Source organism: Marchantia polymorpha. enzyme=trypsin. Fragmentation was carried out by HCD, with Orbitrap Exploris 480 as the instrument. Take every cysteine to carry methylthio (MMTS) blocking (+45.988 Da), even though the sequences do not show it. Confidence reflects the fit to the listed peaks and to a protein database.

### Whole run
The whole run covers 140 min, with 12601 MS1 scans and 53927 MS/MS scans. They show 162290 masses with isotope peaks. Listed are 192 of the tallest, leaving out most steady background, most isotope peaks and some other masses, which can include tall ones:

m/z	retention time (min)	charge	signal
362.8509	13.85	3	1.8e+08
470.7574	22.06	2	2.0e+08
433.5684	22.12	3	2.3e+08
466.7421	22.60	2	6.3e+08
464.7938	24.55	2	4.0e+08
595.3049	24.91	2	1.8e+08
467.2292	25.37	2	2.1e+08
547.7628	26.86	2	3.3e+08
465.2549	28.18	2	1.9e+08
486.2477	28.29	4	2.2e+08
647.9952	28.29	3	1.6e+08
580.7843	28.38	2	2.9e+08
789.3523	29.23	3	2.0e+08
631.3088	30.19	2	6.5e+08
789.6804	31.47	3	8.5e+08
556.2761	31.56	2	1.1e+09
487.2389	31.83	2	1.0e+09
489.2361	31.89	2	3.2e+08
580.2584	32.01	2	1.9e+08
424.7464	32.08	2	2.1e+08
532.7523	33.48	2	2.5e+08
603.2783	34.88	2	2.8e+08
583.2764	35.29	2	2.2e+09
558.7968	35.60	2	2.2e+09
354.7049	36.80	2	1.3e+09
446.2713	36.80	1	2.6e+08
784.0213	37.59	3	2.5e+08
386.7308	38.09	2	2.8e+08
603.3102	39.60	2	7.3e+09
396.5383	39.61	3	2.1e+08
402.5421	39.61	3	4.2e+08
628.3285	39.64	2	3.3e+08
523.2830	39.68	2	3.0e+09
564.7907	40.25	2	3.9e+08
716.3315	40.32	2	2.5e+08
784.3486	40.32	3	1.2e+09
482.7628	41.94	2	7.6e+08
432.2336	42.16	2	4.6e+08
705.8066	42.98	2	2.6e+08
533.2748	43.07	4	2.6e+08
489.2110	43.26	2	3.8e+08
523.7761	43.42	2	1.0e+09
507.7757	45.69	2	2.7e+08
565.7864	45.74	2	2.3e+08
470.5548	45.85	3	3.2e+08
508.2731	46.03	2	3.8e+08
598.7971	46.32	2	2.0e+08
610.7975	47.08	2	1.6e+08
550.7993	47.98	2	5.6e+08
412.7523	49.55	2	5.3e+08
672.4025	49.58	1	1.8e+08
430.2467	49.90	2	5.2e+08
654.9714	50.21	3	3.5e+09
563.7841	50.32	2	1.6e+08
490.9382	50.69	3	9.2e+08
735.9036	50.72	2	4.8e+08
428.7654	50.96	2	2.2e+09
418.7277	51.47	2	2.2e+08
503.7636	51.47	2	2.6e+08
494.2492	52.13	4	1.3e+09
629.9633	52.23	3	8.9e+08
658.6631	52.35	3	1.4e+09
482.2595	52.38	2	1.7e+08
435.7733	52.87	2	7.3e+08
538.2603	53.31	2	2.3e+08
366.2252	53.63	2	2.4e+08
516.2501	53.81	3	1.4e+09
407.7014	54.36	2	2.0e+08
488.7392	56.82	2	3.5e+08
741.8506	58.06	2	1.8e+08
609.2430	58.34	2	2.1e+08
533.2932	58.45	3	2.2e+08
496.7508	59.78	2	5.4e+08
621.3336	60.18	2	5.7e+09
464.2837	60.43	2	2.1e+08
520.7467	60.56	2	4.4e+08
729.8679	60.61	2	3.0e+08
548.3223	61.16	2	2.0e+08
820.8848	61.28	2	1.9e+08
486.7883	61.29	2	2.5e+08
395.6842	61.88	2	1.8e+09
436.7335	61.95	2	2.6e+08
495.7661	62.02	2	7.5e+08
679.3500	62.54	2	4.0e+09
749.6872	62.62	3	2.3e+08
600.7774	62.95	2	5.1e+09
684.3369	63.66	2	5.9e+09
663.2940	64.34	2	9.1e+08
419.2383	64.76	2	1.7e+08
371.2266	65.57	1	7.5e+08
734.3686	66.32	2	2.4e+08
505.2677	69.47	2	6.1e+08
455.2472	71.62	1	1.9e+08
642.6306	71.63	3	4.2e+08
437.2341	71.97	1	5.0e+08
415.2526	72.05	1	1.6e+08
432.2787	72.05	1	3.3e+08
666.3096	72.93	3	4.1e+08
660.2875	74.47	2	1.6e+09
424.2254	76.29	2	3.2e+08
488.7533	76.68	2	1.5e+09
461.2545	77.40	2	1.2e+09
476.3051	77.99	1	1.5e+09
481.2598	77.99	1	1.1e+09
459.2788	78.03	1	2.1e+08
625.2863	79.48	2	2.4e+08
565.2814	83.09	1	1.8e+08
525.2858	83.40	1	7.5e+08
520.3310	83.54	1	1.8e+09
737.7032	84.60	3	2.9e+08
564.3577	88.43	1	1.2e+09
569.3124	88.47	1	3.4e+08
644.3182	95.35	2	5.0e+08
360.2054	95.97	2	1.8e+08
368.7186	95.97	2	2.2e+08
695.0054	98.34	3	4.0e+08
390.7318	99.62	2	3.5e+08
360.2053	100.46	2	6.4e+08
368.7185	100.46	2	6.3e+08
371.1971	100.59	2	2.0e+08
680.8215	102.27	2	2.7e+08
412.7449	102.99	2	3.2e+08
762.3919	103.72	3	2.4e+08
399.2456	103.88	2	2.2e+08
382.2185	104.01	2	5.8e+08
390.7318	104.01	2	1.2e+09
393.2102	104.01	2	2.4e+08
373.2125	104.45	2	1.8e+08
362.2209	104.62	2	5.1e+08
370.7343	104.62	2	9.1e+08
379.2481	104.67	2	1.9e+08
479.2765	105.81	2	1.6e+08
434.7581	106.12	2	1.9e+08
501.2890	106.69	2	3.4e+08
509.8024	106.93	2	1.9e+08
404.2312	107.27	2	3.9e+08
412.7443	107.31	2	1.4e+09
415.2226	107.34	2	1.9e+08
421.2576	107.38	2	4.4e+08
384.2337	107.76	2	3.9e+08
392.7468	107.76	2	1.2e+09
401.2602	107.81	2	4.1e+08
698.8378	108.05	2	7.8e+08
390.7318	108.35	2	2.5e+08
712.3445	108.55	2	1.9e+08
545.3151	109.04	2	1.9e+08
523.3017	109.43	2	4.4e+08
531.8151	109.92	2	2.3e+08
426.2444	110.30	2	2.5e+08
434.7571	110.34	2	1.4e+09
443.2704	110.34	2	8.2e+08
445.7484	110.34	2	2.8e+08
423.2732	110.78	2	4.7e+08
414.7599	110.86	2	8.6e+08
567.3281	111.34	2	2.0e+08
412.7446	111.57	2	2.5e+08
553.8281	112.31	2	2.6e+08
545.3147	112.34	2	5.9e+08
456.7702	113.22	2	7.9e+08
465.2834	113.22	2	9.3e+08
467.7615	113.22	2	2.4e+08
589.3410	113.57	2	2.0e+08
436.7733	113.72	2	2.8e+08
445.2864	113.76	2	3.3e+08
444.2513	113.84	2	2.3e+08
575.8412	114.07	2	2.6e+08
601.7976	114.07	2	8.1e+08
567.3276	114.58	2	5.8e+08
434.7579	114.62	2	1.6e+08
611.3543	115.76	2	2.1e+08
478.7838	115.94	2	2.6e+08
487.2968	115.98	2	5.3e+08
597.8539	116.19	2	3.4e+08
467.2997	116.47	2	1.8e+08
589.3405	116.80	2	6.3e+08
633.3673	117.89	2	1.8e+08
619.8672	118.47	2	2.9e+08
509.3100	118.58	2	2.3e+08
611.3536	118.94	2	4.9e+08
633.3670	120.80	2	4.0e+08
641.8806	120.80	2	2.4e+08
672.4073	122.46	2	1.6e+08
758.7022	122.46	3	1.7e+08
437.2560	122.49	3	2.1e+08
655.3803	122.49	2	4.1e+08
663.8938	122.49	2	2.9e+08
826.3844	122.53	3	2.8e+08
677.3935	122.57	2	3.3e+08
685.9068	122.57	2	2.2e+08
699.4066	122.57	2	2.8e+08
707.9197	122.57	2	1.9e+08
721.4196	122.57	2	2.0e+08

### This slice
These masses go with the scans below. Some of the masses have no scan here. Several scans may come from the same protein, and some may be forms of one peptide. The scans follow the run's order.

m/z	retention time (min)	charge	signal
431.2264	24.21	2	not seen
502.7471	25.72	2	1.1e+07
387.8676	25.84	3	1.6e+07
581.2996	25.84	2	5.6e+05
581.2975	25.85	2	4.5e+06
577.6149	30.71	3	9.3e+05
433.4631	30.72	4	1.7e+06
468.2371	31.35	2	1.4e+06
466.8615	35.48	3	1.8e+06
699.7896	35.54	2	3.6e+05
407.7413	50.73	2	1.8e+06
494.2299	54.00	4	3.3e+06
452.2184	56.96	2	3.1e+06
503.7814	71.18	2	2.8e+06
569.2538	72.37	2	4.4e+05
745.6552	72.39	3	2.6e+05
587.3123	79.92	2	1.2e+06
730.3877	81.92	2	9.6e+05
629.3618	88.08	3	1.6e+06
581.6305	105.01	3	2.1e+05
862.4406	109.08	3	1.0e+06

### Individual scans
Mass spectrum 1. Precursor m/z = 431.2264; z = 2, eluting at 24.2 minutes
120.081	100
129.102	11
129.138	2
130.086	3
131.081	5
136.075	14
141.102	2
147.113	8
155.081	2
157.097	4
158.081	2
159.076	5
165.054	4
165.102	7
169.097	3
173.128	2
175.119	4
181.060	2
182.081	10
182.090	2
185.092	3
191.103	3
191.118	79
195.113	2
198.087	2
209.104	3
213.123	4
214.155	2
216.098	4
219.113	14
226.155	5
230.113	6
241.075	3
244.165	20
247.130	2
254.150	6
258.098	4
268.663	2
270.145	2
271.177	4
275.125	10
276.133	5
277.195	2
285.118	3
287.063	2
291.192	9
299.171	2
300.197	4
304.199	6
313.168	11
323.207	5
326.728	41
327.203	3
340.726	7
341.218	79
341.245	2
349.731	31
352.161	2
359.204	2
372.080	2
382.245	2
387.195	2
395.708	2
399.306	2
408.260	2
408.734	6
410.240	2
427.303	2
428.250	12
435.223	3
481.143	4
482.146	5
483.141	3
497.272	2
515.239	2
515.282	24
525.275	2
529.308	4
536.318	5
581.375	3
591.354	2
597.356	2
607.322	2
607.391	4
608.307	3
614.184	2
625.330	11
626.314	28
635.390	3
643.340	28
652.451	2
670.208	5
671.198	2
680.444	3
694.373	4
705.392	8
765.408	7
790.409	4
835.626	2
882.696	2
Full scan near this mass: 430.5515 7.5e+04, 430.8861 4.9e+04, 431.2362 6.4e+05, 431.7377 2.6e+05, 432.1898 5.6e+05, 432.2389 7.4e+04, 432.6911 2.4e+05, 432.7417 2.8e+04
What it could be: {"AFQSSPPK": "near certain"}
Labelled peaks: 120.081: immonium F | 129.102: y1-H2O | 130.086: y1-NH3 | 147.113: y1 | 157.097: SP-CO internal | 185.092: SP internal | 191.118: a2 | 195.113: PP internal | 198.087: QS-H2O internal | 216.098: QS internal | 219.113: b2 | 226.155: y2-H2O | 244.165: y2 | 276.133: FQ internal | 313.168: y6-H2O++ | 323.207: y3-H2O | 341.218: y3 | 387.195: y7-NH3++ | 395.708: y7++ | 410.240: y4-H2O | 428.250: y4 | 497.272: y5-H2O | 515.282: y5 | 625.330: y6-H2O | 626.314: y6-NH3 | 643.340: y6 | 790.409: y7

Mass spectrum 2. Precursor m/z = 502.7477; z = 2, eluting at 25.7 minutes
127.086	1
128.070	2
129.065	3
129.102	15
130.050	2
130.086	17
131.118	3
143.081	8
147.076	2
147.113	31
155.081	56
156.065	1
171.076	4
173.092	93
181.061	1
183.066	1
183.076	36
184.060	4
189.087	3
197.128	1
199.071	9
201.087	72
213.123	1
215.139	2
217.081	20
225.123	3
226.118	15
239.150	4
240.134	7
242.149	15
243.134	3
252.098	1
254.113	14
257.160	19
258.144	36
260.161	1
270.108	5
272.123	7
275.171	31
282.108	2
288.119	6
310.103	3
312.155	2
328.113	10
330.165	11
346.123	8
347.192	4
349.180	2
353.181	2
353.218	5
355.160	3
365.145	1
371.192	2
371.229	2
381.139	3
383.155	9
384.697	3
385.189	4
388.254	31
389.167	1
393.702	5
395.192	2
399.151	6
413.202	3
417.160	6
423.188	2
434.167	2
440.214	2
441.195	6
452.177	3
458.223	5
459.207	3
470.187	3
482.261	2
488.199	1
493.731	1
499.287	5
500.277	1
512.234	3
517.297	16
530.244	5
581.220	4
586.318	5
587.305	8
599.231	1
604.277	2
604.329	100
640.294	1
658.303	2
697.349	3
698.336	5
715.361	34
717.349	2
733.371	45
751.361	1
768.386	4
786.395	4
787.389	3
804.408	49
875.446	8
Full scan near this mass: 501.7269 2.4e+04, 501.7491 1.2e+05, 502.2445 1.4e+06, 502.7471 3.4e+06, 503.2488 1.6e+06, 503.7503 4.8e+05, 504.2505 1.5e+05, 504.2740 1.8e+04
What it could be: {"EAAESELQK": "near certain"}
Labelled peaks: 129.102: y1-H2O | 130.086: y1-NH3 | 143.081: AA internal | 147.113: y1 | 173.092: a2 | 183.076: b2-H2O | 189.087: ES-CO internal | 199.071: ES-H2O internal | 201.087: b2 | 215.139: EL-CO internal | 217.081: ES internal | 225.123: EL-H2O internal | 242.149: LQ internal | 243.134: EL internal | 254.113: b3-H2O | 257.160: y2-H2O | 258.144: y2-NH3 | 270.108: AES-H2O internal | 272.123: b3 | 275.171: y2 | 288.119: AES internal | 312.155: SEL-H2O internal | 328.113: ESE-H2O internal | 330.165: SEL internal | 346.123: ESE internal | 353.181: ELQ-H2O internal | 371.192: ELQ internal | 371.229: y3-NH3 | 383.155: b4-H2O | 388.254: y3 | 393.702: y7-H2O++ | 417.160: AESE internal | 458.223: SELQ internal | 459.207: ESEL internal | 470.187: b5-H2O | 488.199: b5 | 499.287: y4-H2O | 517.297: y4 | 586.318: y5-H2O | 587.305: y5-NH3 | 599.231: b6-H2O | 604.329: y5 | 715.361: y6-H2O | 733.371: y6 | 786.395: y7-H2O | 787.389: y7-NH3 | 804.408: y7 | 875.446: y8

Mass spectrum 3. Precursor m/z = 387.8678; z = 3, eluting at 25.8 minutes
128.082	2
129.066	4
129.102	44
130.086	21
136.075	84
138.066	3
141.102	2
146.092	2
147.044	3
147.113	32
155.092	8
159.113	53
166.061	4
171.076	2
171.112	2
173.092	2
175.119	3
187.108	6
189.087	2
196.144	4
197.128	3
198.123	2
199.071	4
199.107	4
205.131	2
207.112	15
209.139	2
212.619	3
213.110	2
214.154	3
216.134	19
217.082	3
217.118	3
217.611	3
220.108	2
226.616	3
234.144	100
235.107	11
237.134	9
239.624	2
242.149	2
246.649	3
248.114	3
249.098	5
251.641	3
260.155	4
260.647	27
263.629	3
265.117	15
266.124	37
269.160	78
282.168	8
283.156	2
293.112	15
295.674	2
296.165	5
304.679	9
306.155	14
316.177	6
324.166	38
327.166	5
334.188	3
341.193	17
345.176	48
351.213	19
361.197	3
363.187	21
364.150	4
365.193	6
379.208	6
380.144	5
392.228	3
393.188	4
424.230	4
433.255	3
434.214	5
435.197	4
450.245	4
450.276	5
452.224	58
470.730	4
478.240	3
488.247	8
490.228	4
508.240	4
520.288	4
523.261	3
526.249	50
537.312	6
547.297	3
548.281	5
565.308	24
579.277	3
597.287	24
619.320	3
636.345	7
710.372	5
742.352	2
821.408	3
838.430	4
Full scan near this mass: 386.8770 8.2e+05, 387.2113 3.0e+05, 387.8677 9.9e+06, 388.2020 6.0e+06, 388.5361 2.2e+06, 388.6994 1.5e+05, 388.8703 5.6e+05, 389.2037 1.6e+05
What it could be: {"SVHQIAYESK": "near certain"}
Labelled peaks: 129.102: y1-H2O | 130.086: y1-NH3 | 136.075: immonium Y | 147.113: y1 | 159.113: a2 | 173.092: y3-H2O++ | 187.108: b2 | 189.087: ES-CO internal | 199.071: ES-H2O internal | 207.112: AY-CO internal | 209.139: VH-CO internal | 214.154: QI-CO internal | 216.134: y2-H2O | 217.082: ES internal | 217.118: y2-NH3 | 217.611: b4-H2O++ | 226.616: b4++ | 234.144: y2 | 235.107: AY internal | 237.134: VH internal | 242.149: QI internal | 263.629: y4++ | 265.117: YE-CO internal | 266.124: HQ internal | 283.156: b5++ | 293.112: YE internal | 306.155: b3-H2O | 324.166: b3 | 345.176: y3-H2O | 363.187: y3 | 364.150: AYE internal | 365.193: VHQ internal | 379.208: HQI internal | 380.144: YES internal | 424.230: a4 | 434.214: b4-H2O | 435.197: b4-NH3 | 450.245: HQIA internal | 452.224: b4 | 488.247: y8++ | 508.240: b9++ | 526.249: y4 | 537.312: a5 | 547.297: b5-H2O | 548.281: b5-NH3 | 565.308: b5 | 579.277: y5-H2O | 597.287: y5 | 619.320: b6-NH3 | 636.345: b6 | 710.372: y6 | 821.408: y7-NH3 | 838.430: y7

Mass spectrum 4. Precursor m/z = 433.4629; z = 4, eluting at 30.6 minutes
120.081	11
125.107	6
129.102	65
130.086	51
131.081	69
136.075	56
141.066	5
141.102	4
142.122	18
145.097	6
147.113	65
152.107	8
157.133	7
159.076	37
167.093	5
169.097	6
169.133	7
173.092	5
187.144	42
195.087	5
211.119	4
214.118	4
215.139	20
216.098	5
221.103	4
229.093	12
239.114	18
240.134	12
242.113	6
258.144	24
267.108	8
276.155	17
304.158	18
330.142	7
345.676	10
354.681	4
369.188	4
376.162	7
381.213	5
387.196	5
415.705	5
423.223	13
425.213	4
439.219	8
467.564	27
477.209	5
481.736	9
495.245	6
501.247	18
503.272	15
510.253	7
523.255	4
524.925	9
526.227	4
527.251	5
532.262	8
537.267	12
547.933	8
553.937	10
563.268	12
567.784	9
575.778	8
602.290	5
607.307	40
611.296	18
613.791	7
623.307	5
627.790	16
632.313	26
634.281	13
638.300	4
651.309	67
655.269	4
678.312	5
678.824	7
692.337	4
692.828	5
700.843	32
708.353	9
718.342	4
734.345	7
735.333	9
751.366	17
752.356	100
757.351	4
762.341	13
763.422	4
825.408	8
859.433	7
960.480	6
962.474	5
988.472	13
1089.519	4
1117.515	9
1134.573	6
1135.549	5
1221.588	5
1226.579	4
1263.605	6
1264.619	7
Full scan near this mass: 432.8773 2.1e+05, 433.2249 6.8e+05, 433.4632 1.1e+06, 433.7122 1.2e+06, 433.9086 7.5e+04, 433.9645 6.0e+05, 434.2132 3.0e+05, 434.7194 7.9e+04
What it could be: {"ASATHEEIREPAYEK": "near certain"}
Labelled peaks: 129.102: y1-H2O | 130.086: y1-NH3 | 131.081: a2 | 136.075: immonium Y | 141.066: b2-H2O | 141.102: PA-CO internal | 145.097: AT-CO internal | 147.113: y1 | 159.076: b2 | 169.097: PA internal | 173.092: AT internal | 211.119: TH-CO internal | 221.103: TH-H2O internal | 239.114: TH internal | 258.144: y2-H2O | 267.108: HE internal | 276.155: y2 | 304.158: y5++ | 415.705: y14++++ | 439.219: y3 | 467.564: y11+++ | 501.247: y12+++ | 503.272: y8++ | 510.253: y4 | 524.925: y13+++ | 553.937: y14+++ | 602.290: b11-H2O++ | 607.307: y5 | 611.296: b11++ | 623.307: y10-H2O++ | 632.313: y10++ | 638.300: b12-NH3++ | 700.843: y11++ | 718.342: y6-H2O | 751.366: y12++ | 1134.573: y9 | 1221.588: b11

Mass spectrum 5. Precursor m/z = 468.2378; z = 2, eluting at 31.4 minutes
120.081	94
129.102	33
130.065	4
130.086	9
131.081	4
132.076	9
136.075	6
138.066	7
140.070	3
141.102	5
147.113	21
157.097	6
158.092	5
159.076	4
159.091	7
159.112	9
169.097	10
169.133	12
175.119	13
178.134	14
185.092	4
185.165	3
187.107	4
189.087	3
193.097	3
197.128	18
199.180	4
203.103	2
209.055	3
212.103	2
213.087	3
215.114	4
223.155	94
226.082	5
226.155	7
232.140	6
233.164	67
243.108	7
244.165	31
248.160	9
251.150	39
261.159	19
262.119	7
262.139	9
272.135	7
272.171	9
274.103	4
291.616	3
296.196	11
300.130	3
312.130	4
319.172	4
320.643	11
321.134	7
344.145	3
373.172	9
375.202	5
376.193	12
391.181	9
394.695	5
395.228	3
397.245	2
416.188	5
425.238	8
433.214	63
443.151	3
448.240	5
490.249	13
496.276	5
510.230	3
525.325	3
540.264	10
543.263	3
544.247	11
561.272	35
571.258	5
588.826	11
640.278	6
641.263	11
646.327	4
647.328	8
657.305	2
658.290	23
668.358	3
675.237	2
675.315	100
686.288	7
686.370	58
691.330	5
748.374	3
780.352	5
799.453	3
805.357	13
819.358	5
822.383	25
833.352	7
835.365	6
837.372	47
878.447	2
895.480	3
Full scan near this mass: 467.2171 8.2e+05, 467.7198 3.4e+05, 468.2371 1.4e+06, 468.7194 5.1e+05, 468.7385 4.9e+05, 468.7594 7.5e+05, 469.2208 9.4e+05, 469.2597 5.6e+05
What it could be: {"LFNQGGSGR": "near certain"}
Labelled peaks: 120.081: immonium F | 158.092: y1-NH3 | 175.119: y1 | 215.114: y2-NH3 | 232.140: y2 | 233.164: a2 | 243.108: NQ internal | 261.159: b2 | 262.119: FN internal | 272.135: y6-H2O++ | 300.130: NQG internal | 319.172: y3 | 375.202: b3 | 376.193: y4 | 416.188: y5-NH3 | 433.214: y5 | 544.247: y6-NH3 | 561.272: y6 | 657.305: y7-H2O | 658.290: y7-NH3 | 675.315: y7 | 805.357: y8-NH3 | 822.383: y8

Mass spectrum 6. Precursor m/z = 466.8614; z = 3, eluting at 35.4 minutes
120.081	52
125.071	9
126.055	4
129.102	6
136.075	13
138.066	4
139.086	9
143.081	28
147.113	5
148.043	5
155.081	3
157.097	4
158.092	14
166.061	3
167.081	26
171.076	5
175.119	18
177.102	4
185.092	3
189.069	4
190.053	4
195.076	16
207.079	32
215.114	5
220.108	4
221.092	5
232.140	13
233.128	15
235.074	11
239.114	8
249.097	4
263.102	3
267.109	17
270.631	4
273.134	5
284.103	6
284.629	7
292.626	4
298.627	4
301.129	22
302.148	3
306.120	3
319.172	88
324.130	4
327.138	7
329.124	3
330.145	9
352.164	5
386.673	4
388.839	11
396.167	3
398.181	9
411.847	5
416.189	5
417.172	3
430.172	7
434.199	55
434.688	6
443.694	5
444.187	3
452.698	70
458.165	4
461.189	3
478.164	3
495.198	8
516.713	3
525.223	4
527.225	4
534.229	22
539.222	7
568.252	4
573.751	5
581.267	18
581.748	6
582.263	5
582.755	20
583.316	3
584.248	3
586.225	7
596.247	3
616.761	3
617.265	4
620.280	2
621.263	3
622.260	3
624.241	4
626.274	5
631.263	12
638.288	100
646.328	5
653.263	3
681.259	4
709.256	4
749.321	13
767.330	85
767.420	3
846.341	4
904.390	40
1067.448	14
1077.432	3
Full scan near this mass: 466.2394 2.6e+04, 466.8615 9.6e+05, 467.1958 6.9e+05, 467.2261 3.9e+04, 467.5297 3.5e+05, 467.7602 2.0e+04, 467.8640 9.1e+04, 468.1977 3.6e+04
What it could be: {"M[Oxidation]SPYHEGFDSGR": "near certain"}
Labelled peaks: 120.081: immonium F | 136.075: immonium Y | 157.097: SP-CO internal | 158.092: y1-NH3 | 167.081: SP-H2O internal | 171.076: b2-CH4SO | 175.119: y1 | 185.092: SP internal | 207.079: a2 | 215.114: y2-NH3 | 232.140: y2 | 235.074: b2 | 239.114: HE-CO internal | 249.097: HE-H2O internal | 263.102: FD internal | 267.109: HE internal | 273.134: YH-CO internal | 301.129: YH internal | 302.148: y3-NH3 | 306.120: HEG-H2O internal | 319.172: y3 | 324.130: HEG internal | 388.839: y10+++ | 398.181: PYH internal | 416.189: y4-H2O | 417.172: y4-NH3 | 430.172: YHE internal | 434.199: y4 | 443.694: y8-H2O++ | 444.187: y8-NH3++ | 452.698: y8++ | 461.189: parent-NH3+++ | 525.223: y9-H2O++ | 527.225: PYHE internal | 534.229: y9++ | 568.252: b5-CH4SO | 573.751: y10-H2O++ | 581.267: y5 | 582.755: y10++ | 584.248: PYHEG internal | 617.265: y11-H2O++ | 620.280: y6-H2O | 621.263: y6-NH3 | 626.274: y11++ | 638.288: y6 | 749.321: y7-H2O | 767.330: y7 | 904.390: y8 | 1067.448: y9

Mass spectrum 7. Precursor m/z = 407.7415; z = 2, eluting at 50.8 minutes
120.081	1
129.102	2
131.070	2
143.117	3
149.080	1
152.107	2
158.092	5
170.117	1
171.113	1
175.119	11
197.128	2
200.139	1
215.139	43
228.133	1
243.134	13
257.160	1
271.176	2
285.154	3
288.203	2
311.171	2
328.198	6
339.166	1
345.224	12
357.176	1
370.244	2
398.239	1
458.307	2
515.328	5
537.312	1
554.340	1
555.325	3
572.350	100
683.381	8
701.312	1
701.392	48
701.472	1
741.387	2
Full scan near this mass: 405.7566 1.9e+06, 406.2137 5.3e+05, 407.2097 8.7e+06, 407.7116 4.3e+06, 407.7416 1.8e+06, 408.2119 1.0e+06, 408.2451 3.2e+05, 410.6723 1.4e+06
What it could be: {"LEGGIGLR": "near certain"}
Labelled peaks: 143.117: GI-CO internal | 158.092: y1-NH3 | 171.113: GI internal | 175.119: y1 | 215.139: a2 | 228.133: GGI internal | 243.134: b2 | 271.176: y2-NH3 | 285.154: GGIG internal | 288.203: y2 | 328.198: y3-NH3 | 339.166: b4-H2O | 345.224: y3 | 357.176: b4 | 458.307: y4 | 515.328: y5 | 555.325: y6-NH3 | 572.350: y6 | 683.381: y7-H2O | 701.392: y7

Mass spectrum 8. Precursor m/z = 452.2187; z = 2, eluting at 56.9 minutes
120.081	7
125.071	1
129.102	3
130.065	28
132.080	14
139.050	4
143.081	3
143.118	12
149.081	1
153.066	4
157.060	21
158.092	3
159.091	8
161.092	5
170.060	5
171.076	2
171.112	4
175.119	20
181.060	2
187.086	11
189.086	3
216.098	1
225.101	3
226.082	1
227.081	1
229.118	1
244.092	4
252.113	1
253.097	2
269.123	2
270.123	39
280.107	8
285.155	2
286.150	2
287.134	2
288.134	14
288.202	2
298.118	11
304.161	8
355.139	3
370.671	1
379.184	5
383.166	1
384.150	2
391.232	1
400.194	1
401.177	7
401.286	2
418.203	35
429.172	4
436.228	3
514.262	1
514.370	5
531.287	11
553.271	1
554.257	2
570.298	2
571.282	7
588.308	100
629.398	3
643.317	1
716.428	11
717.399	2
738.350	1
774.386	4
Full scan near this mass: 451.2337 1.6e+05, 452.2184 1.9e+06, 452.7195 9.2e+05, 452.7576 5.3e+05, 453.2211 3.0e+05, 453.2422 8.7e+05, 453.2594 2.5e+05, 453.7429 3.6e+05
What it could be: {"EWGLNER": "near certain"}
Labelled peaks: 143.118: GL-CO internal | 158.092: y1-NH3 | 159.091: immonium W | 171.112: GL internal | 175.119: y1 | 216.098: NE-CO internal | 226.082: NE-H2O internal | 244.092: NE internal | 285.155: GLN internal | 286.150: y2-H2O | 287.134: y2-NH3 | 288.134: a2 | 298.118: b2-H2O | 304.161: y2 | 355.139: b3-H2O | 379.184: y6-NH3++ | 400.194: y3-H2O | 401.177: y3-NH3 | 418.203: y3 | 514.262: y4-NH3 | 531.287: y4 | 570.298: y5-H2O | 571.282: y5-NH3 | 588.308: y5 | 774.386: y6

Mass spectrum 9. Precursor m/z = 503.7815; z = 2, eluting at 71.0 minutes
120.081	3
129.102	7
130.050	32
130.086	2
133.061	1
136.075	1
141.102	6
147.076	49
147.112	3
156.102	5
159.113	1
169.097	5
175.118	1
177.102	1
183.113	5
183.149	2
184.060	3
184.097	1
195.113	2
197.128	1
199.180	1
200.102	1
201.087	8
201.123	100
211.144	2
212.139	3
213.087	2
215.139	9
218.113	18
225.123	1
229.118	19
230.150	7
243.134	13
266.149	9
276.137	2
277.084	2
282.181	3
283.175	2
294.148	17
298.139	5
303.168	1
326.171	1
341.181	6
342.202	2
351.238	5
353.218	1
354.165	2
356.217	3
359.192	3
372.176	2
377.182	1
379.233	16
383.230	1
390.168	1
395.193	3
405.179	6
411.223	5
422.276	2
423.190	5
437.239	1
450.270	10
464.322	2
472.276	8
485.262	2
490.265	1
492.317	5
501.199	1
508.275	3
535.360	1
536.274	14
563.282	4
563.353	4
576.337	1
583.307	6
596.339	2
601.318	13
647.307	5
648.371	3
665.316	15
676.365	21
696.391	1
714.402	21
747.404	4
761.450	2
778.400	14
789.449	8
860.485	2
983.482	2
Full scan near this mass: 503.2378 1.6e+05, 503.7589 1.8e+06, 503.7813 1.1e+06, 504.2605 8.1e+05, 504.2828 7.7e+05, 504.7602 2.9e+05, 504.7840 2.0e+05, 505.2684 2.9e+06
What it could be: {"IPAEPPALAQ": "near certain"}
Labelled peaks: 130.050: y1-NH3 | 147.076: y1 | 183.149: a2 | 200.102: y2-H2O | 201.087: y2-NH3 | 211.144: b2 | 218.113: y2 | 266.149: PPA internal | 282.181: b3 | 298.139: PAE internal | 353.218: PALA internal | 379.233: PPAL internal | 383.230: a4 | 395.193: PAEP internal | 411.223: b4 | 450.270: PPALA internal | 490.265: b5-H2O | 508.275: b5 | 563.282: PAEPPA internal | 596.339: y6 | 648.371: a7 | 676.365: b7 | 761.450: a8 | 778.400: y8-H2O | 789.449: b8 | 860.485: b9

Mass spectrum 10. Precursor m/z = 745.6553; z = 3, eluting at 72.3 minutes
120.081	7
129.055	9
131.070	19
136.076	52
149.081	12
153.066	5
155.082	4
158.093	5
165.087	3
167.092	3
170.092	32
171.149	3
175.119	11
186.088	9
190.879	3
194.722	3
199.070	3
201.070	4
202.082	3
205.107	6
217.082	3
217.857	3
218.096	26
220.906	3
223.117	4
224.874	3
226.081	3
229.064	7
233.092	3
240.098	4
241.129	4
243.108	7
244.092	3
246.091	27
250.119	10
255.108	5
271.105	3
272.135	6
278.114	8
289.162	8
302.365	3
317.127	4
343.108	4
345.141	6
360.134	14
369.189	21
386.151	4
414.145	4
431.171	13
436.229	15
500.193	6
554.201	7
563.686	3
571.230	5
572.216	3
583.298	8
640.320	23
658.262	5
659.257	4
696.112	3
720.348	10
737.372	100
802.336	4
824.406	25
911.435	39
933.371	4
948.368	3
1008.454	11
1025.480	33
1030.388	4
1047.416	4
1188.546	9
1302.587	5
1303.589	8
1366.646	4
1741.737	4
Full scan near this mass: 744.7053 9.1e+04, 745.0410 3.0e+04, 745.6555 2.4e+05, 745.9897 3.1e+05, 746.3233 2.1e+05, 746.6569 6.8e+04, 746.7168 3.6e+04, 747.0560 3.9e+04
What it could be: {"NMNASASEQNYNSSPGFFNR": "near certain"}
Labelled peaks: 120.081: immonium F | 136.076: immonium Y | 155.082: PG internal | 158.093: y1-NH3 | 175.119: y1 | 186.088: NA internal | 199.070: SE-H2O internal | 202.082: NS internal | 217.082: SE internal | 218.096: a2 | 229.064: b2-NH3 | 243.108: QN internal | 246.091: b2 | 250.119: NY-CO internal | 272.135: y2-NH3 | 278.114: NY internal | 289.162: y2 | 317.127: MNA internal | 343.108: b3-NH3 | 345.141: SEQ internal | 360.134: b3 | 369.189: y6++ | 414.145: b4-NH3 | 431.171: b4 | 436.229: y3 | 500.193: b5-H2O | 571.230: b6-H2O | 572.216: b6-NH3 | 583.298: y4 | 640.320: y5 | 658.262: b7-H2O | 720.348: y6-NH3 | 737.372: y6 | 824.406: y7 | 911.435: y8 | 933.371: b9 | 1008.454: y9-NH3 | 1025.480: y9 | 1030.388: b10-NH3 | 1047.416: b10 | 1188.546: y10 | 1302.587: y11 | 1303.589: y11 M+1

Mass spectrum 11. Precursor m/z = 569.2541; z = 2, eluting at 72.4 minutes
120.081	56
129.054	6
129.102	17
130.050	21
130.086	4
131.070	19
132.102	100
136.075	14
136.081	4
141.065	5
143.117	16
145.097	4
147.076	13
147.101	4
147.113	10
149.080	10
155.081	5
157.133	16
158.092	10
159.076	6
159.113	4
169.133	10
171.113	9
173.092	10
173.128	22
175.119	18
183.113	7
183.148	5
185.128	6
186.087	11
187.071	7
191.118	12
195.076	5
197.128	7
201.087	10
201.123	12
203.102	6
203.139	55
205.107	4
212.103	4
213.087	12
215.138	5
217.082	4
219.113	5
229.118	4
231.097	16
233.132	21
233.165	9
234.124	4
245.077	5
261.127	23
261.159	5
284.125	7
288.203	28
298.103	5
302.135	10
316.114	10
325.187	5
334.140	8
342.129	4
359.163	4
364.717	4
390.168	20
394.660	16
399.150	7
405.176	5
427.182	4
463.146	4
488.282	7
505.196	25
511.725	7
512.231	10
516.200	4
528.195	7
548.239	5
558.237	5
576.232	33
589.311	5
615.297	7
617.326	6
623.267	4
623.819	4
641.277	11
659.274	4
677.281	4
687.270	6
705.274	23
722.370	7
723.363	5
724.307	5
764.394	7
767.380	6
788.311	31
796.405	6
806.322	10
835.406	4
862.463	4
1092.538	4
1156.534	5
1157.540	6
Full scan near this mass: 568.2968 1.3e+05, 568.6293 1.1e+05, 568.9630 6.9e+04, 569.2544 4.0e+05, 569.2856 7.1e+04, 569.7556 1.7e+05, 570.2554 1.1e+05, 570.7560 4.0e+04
What it could be: {"M[Oxidation]LEDAETEAL": "near certain"}
Labelled peaks: 132.102: y1 | 185.128: y2-H2O | 197.128: b2-CH4SO | 203.139: y2 | 233.132: a2 | 261.127: b2 | 284.125: AET-H2O internal | 298.103: EDA-H2O internal | 302.135: AET internal | 316.114: EDA internal | 390.168: b3 | 505.196: b4 | 512.231: b5-CH4SO | 548.239: a5 | 576.232: b5 | 615.297: y6-H2O | 641.277: b6-CH4SO | 677.281: a6 | 687.270: b6-H2O | 705.274: b6 | 788.311: b7-H2O | 806.322: b7

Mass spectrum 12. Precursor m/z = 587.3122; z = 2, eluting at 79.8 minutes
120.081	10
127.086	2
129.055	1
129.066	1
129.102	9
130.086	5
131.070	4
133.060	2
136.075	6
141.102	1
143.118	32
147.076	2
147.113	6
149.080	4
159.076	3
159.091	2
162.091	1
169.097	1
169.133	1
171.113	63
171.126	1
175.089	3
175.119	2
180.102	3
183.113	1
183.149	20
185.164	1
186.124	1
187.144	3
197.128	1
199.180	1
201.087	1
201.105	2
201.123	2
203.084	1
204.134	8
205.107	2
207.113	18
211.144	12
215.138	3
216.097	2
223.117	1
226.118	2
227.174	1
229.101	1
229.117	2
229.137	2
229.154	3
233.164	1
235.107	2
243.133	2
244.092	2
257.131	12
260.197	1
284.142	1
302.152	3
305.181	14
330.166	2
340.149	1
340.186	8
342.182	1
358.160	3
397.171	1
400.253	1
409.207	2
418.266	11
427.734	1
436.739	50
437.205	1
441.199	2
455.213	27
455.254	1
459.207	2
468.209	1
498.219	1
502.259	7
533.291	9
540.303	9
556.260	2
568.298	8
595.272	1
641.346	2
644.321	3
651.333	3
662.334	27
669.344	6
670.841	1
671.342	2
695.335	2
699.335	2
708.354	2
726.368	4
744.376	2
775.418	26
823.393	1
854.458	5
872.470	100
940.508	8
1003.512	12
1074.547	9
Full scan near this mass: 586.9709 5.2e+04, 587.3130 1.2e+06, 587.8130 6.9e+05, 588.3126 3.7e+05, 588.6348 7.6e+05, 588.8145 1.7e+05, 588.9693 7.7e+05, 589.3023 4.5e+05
What it could be: {"VAMPLEDITGK": "near certain"}
Labelled peaks: 129.102: y1-H2O | 130.086: y1-NH3 | 143.118: a2 | 147.113: y1 | 159.076: TG internal | 171.113: b2 | 175.089: AM-CO internal | 183.149: PL-CO internal | 186.124: y2-H2O | 187.144: IT-CO internal | 197.128: IT-H2O internal | 201.105: MP-CO internal | 201.123: DI-CO internal | 203.084: AM internal | 204.134: y2 | 211.144: PL internal | 215.138: IT internal | 229.101: MP internal | 229.117: DI internal | 243.133: LE internal | 284.142: b3-H2O | 302.152: b3 | 305.181: y3 | 330.166: DIT internal | 340.149: LED-H2O internal | 340.186: PLE internal | 342.182: MPL internal | 358.160: LED internal | 400.253: y4-H2O | 418.266: y4 | 427.734: y8-H2O++ | 436.739: y8++ | 455.213: PLED internal | 459.207: EDIT internal | 502.259: y9++ | 533.291: y5 | 568.298: PLEDI internal | 644.321: y6-H2O | 662.334: y6 | 669.344: PLEDIT internal | 775.418: y7 | 854.458: y8-H2O | 872.470: y8 | 1003.512: y9 | 1074.547: y10

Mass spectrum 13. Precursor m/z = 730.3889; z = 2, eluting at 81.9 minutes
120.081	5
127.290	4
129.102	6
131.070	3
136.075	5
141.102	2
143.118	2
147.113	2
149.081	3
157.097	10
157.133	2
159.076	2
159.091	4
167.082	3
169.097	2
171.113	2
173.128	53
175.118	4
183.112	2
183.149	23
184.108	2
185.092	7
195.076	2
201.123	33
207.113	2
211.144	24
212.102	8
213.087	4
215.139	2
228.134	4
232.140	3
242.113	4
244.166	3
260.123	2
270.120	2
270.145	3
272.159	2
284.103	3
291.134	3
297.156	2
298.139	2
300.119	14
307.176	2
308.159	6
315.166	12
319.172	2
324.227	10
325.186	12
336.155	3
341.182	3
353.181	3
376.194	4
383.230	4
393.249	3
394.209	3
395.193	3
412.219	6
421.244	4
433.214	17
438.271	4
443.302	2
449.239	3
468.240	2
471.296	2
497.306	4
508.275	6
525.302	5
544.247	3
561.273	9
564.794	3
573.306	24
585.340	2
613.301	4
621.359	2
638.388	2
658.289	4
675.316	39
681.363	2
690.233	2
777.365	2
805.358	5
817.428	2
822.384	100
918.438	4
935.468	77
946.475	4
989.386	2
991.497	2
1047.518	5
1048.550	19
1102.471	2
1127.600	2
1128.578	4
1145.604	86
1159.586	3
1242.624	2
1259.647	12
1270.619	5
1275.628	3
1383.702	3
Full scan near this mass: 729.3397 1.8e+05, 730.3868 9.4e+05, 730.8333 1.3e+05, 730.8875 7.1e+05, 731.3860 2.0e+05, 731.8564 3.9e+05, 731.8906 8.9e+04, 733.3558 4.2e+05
Relative to scan 5, the neutral mass is about 524.30 Da heavier. Recurring here: scan 5's y1, y2, y3, y4, y5, y6, y7 and y8.
What it could be: {"SLNPLLFNQGGSGR": "very likely"}
Labelled peaks: 120.081: immonium F | 173.128: a2 | 175.118: y1 | 183.112: b2-H2O | 183.149: PL-CO internal | 184.108: NP-CO internal | 201.123: b2 | 211.144: PL internal | 212.102: NP internal | 228.134: LN internal | 232.140: y2 | 297.156: b3-H2O | 298.139: b3-NH3 | 315.166: b3 | 319.172: y3 | 324.227: PLL internal | 325.186: LNP internal | 376.194: y4 | 394.209: b4-H2O | 395.193: b4-NH3 | 412.219: b4 | 433.214: y5 | 438.271: LNPL internal | 468.240: y9++ | 471.296: PLLF internal | 497.306: a5 | 508.275: b5-NH3 | 525.302: b5 | 544.247: y6-NH3 | 561.273: y6 | 564.794: y11-NH3++ | 573.306: y11++ | 585.340: PLLFN internal | 621.359: b6-NH3 | 638.388: b6 | 658.289: y7-NH3 | 675.316: y7 | 805.358: y8-NH3 | 822.384: y8 | 918.438: y9-NH3 | 935.468: y9 | 1048.550: y10 | 1127.600: y11-H2O | 1128.578: y11-NH3 | 1145.604: y11 | 1242.624: y12-NH3 | 1259.647: y12

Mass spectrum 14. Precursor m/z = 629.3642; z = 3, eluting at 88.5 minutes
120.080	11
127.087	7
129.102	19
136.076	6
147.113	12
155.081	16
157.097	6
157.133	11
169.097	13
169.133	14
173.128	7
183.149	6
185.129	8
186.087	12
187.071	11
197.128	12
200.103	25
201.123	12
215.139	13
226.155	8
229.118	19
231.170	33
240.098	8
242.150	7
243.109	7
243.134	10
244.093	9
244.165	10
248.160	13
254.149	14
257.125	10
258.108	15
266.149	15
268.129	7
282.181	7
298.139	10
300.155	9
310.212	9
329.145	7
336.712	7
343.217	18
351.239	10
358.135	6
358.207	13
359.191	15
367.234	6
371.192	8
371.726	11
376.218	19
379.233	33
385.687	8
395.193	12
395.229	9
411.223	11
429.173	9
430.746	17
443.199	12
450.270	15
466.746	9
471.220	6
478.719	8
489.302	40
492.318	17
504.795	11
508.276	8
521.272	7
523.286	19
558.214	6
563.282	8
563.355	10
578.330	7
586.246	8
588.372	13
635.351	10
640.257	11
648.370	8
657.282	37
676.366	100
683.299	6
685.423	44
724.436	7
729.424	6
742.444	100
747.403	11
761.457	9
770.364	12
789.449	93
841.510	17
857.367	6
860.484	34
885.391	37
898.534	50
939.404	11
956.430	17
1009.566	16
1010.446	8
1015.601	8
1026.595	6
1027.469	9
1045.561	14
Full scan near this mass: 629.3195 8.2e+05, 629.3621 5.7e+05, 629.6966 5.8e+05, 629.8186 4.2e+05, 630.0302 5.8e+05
Relative to scan 9, this peptide measures about 879.52 Da heavier. Shared peaks include that scan's b3, b4, b5, b7, b8 and b9. Moved by the same mass: that scan's y1 to 1026.595 (y10 here).
What it could be: {"IPAEPPALAQGVGPVLQTK": "near certain"}
Labelled peaks: 127.087: GP-CO internal | 129.102: y1-H2O | 147.113: y1 | 155.081: GP internal | 157.097: GV internal | 157.133: AL-CO internal | 169.097: PA internal | 169.133: PV-CO internal | 183.149: a2 | 185.129: AL internal | 186.087: QG internal | 197.128: PV internal | 200.103: AQ internal | 242.150: LQ internal | 248.160: y2 | 254.149: VGP internal | 257.125: AQG internal | 266.149: PPA internal | 282.181: b3 | 298.139: PAE internal | 310.212: PVL internal | 343.217: y6++ | 358.207: y3-H2O | 359.191: y3-NH3 | 367.234: GPVL internal | 371.726: y7++ | 376.218: y3 | 379.233: PPAL internal | 395.193: PAEP internal | 411.223: b4 | 450.270: PPALA internal | 489.302: y4 | 504.795: y10-H2O++ | 508.276: b5 | 563.282: PAEPPA internal | 578.330: PPALAQ internal | 588.372: y5 | 648.370: a7 | 676.366: b7 | 685.423: y6 | 724.436: y7-H2O | 729.424: y15-H2O++ | 742.444: y7 | 761.457: a8 | 789.449: b8 | 841.510: y8 | 860.484: b9 | 898.534: y9 | 1009.566: y10-NH3 | 1026.595: y10 | 1045.561: b11

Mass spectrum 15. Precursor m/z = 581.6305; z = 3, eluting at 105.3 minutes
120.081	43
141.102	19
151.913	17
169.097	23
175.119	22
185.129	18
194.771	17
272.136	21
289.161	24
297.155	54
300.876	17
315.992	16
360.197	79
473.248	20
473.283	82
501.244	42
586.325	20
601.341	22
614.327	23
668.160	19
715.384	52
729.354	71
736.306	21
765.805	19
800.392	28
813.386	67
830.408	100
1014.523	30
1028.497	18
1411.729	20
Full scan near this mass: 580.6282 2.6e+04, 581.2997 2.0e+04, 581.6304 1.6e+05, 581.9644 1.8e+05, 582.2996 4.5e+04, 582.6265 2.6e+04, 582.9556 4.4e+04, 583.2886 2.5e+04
What it could be: {"PAQGFLDAIDNQLANR": "near certain"}
Labelled peaks: 120.081: immonium F | 141.102: a2 | 169.097: b2 | 175.119: y1 | 185.129: AI internal | 272.136: y2-NH3 | 289.161: y2 | 297.155: b3 | 360.197: y3 | 473.248: a5 | 473.283: y4 | 501.244: b5 | 601.341: y5 | 614.327: b6 | 715.384: y6 | 729.354: b7 | 800.392: b8 | 813.386: y7-NH3 | 830.408: y7 | 1014.523: y9 | 1028.497: b10

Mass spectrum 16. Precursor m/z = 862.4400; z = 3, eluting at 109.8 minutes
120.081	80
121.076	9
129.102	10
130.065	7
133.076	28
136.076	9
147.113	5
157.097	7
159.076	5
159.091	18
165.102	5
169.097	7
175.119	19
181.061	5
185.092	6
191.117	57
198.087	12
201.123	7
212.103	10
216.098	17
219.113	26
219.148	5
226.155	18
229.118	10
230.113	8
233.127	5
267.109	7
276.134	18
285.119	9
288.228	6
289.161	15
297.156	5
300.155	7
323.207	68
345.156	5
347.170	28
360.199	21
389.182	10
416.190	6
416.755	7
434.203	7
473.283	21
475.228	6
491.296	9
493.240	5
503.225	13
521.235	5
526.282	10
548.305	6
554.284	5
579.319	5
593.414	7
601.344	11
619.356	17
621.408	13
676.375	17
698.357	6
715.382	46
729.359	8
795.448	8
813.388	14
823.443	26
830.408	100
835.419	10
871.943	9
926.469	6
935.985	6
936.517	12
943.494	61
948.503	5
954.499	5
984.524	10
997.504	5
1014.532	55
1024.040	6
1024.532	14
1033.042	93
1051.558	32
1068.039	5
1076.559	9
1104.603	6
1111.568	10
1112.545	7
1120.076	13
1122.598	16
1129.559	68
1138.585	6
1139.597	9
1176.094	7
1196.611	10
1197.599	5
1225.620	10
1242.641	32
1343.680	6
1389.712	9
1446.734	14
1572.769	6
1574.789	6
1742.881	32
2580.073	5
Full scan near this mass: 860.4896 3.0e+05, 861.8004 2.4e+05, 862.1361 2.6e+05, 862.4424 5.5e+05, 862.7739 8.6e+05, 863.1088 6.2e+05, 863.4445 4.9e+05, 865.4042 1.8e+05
Against scan 15, the neutral mass is about 842.43 Da heavier. Shared peaks include that scan's y1, y2, y3, y4, y5, y6, y7 and y9. Moved by the same mass: scan 15's b5 to 1343.680 (b13 here).
What it could be: {"AFQSSPPKPAQGFLDAIDNQLANR": "near certain"}
Labelled peaks: 120.081: immonium F | 157.097: SP-CO internal | 169.097: PA internal | 175.119: y1 | 185.092: SP internal | 191.117: a2 | 198.087: QS-H2O internal | 201.123: LD-CO internal | 216.098: QS internal | 219.113: b2 | 226.155: PK internal | 229.118: LD internal | 276.134: FQ internal | 289.161: y2 | 297.156: PAQ internal | 300.155: LDA internal | 323.207: PPK internal | 347.170: b3 | 360.199: y3 | 416.190: b4-H2O | 434.203: b4 | 473.283: y4 | 491.296: PPKPA internal | 493.240: a5 | 503.225: b5-H2O | 521.235: b5 | 601.344: y5 | 619.356: PPKPAQ internal | 698.357: y6-NH3 | 715.382: y6 | 813.388: y7-NH3 | 830.408: y7 | 871.943: y16++ | 926.469: y8-NH3 | 943.494: y8 | 984.524: y18++ | 997.504: y9-NH3 | 1014.532: y9 | 1024.040: y19-H2O++ | 1024.532: y19-NH3++ | 1033.042: y19++ | 1068.039: y20-NH3++ | 1076.559: y20++ | 1120.076: y21++ | 1129.559: y10 | 1196.611: b12 | 1197.599: b23-NH3++ | 1225.620: y11-NH3 | 1242.641: y11 | 1343.680: b13 | 1389.712: y12 | 1446.734: y13 | 1574.789: y14 | 1742.881: y16

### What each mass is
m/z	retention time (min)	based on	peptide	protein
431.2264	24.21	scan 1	AFQSSPPK	LysM domain-containing protein (A0A176VD03)
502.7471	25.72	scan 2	EAAESELQK	LysM domain-containing protein (A0A176VD03)
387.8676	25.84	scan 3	SVHQIAYESK	LysM domain-containing protein (A0A176VD03)
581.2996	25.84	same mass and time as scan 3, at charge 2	SVHQIAYESK	LysM domain-containing protein (A0A176VD03)
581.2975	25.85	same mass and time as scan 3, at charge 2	SVHQIAYESK	LysM domain-containing protein (A0A176VD03)
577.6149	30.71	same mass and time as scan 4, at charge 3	ASATHEEIREPAYEK	LysM domain-containing protein (A0A176VD03)
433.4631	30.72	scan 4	ASATHEEIREPAYEK	LysM domain-containing protein (A0A176VD03)
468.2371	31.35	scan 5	LFNQGGSGR	LysM domain-containing protein (A0A176VD03)
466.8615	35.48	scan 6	M[Oxidation]SPYHEGFDSGR	LysM domain-containing protein (A0A176VD03)
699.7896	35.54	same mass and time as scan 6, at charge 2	M[Oxidation]SPYHEGFDSGR	LysM domain-containing protein (A0A176VD03)
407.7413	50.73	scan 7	LEGGIGLR	LysM domain-containing protein (A0A176VD03)
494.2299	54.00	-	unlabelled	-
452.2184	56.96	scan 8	EWGLNER	LysM domain-containing protein (A0A176VD03)
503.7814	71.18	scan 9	IPAEPPALAQ	LysM domain-containing protein (A0A176VD03)
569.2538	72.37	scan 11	M[Oxidation]LEDAETEAL	LysM domain-containing protein (A0A176VD03)
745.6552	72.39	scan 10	NMNASASEQNYNSSPGFFNR	LysM domain-containing protein (A0A176VD03)
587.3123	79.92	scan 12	VAMPLEDITGK	LysM domain-containing protein (A0A176VD03)
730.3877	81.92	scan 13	SLNPLLFNQGGSGR	LysM domain-containing protein (A0A176VD03)
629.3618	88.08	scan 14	IPAEPPALAQGVGPVLQTK	LysM domain-containing protein (A0A176VD03)
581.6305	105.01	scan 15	PAQGFLDAIDNQLANR	LysM domain-containing protein (A0A176VD03)
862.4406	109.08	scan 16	AFQSSPPKPAQGFLDAIDNQLANR	LysM domain-containing protein (A0A176VD03)

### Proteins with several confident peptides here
- Scans 1, 2, 3, 4, 5, 6, 7, 8, 9, 10, 11, 12, 13, 14, 15 and 16: 16 peptides of LysM domain-containing protein (AXG93_4448s1050, A0A176VD03). These scans cover residues 1030-1044, 1053-1072, 1139-1146, 1193-1201, 1214-1223, 1226-1275, 1282-1295, 1335-1355 and 1377-1388 of its 1783 residues.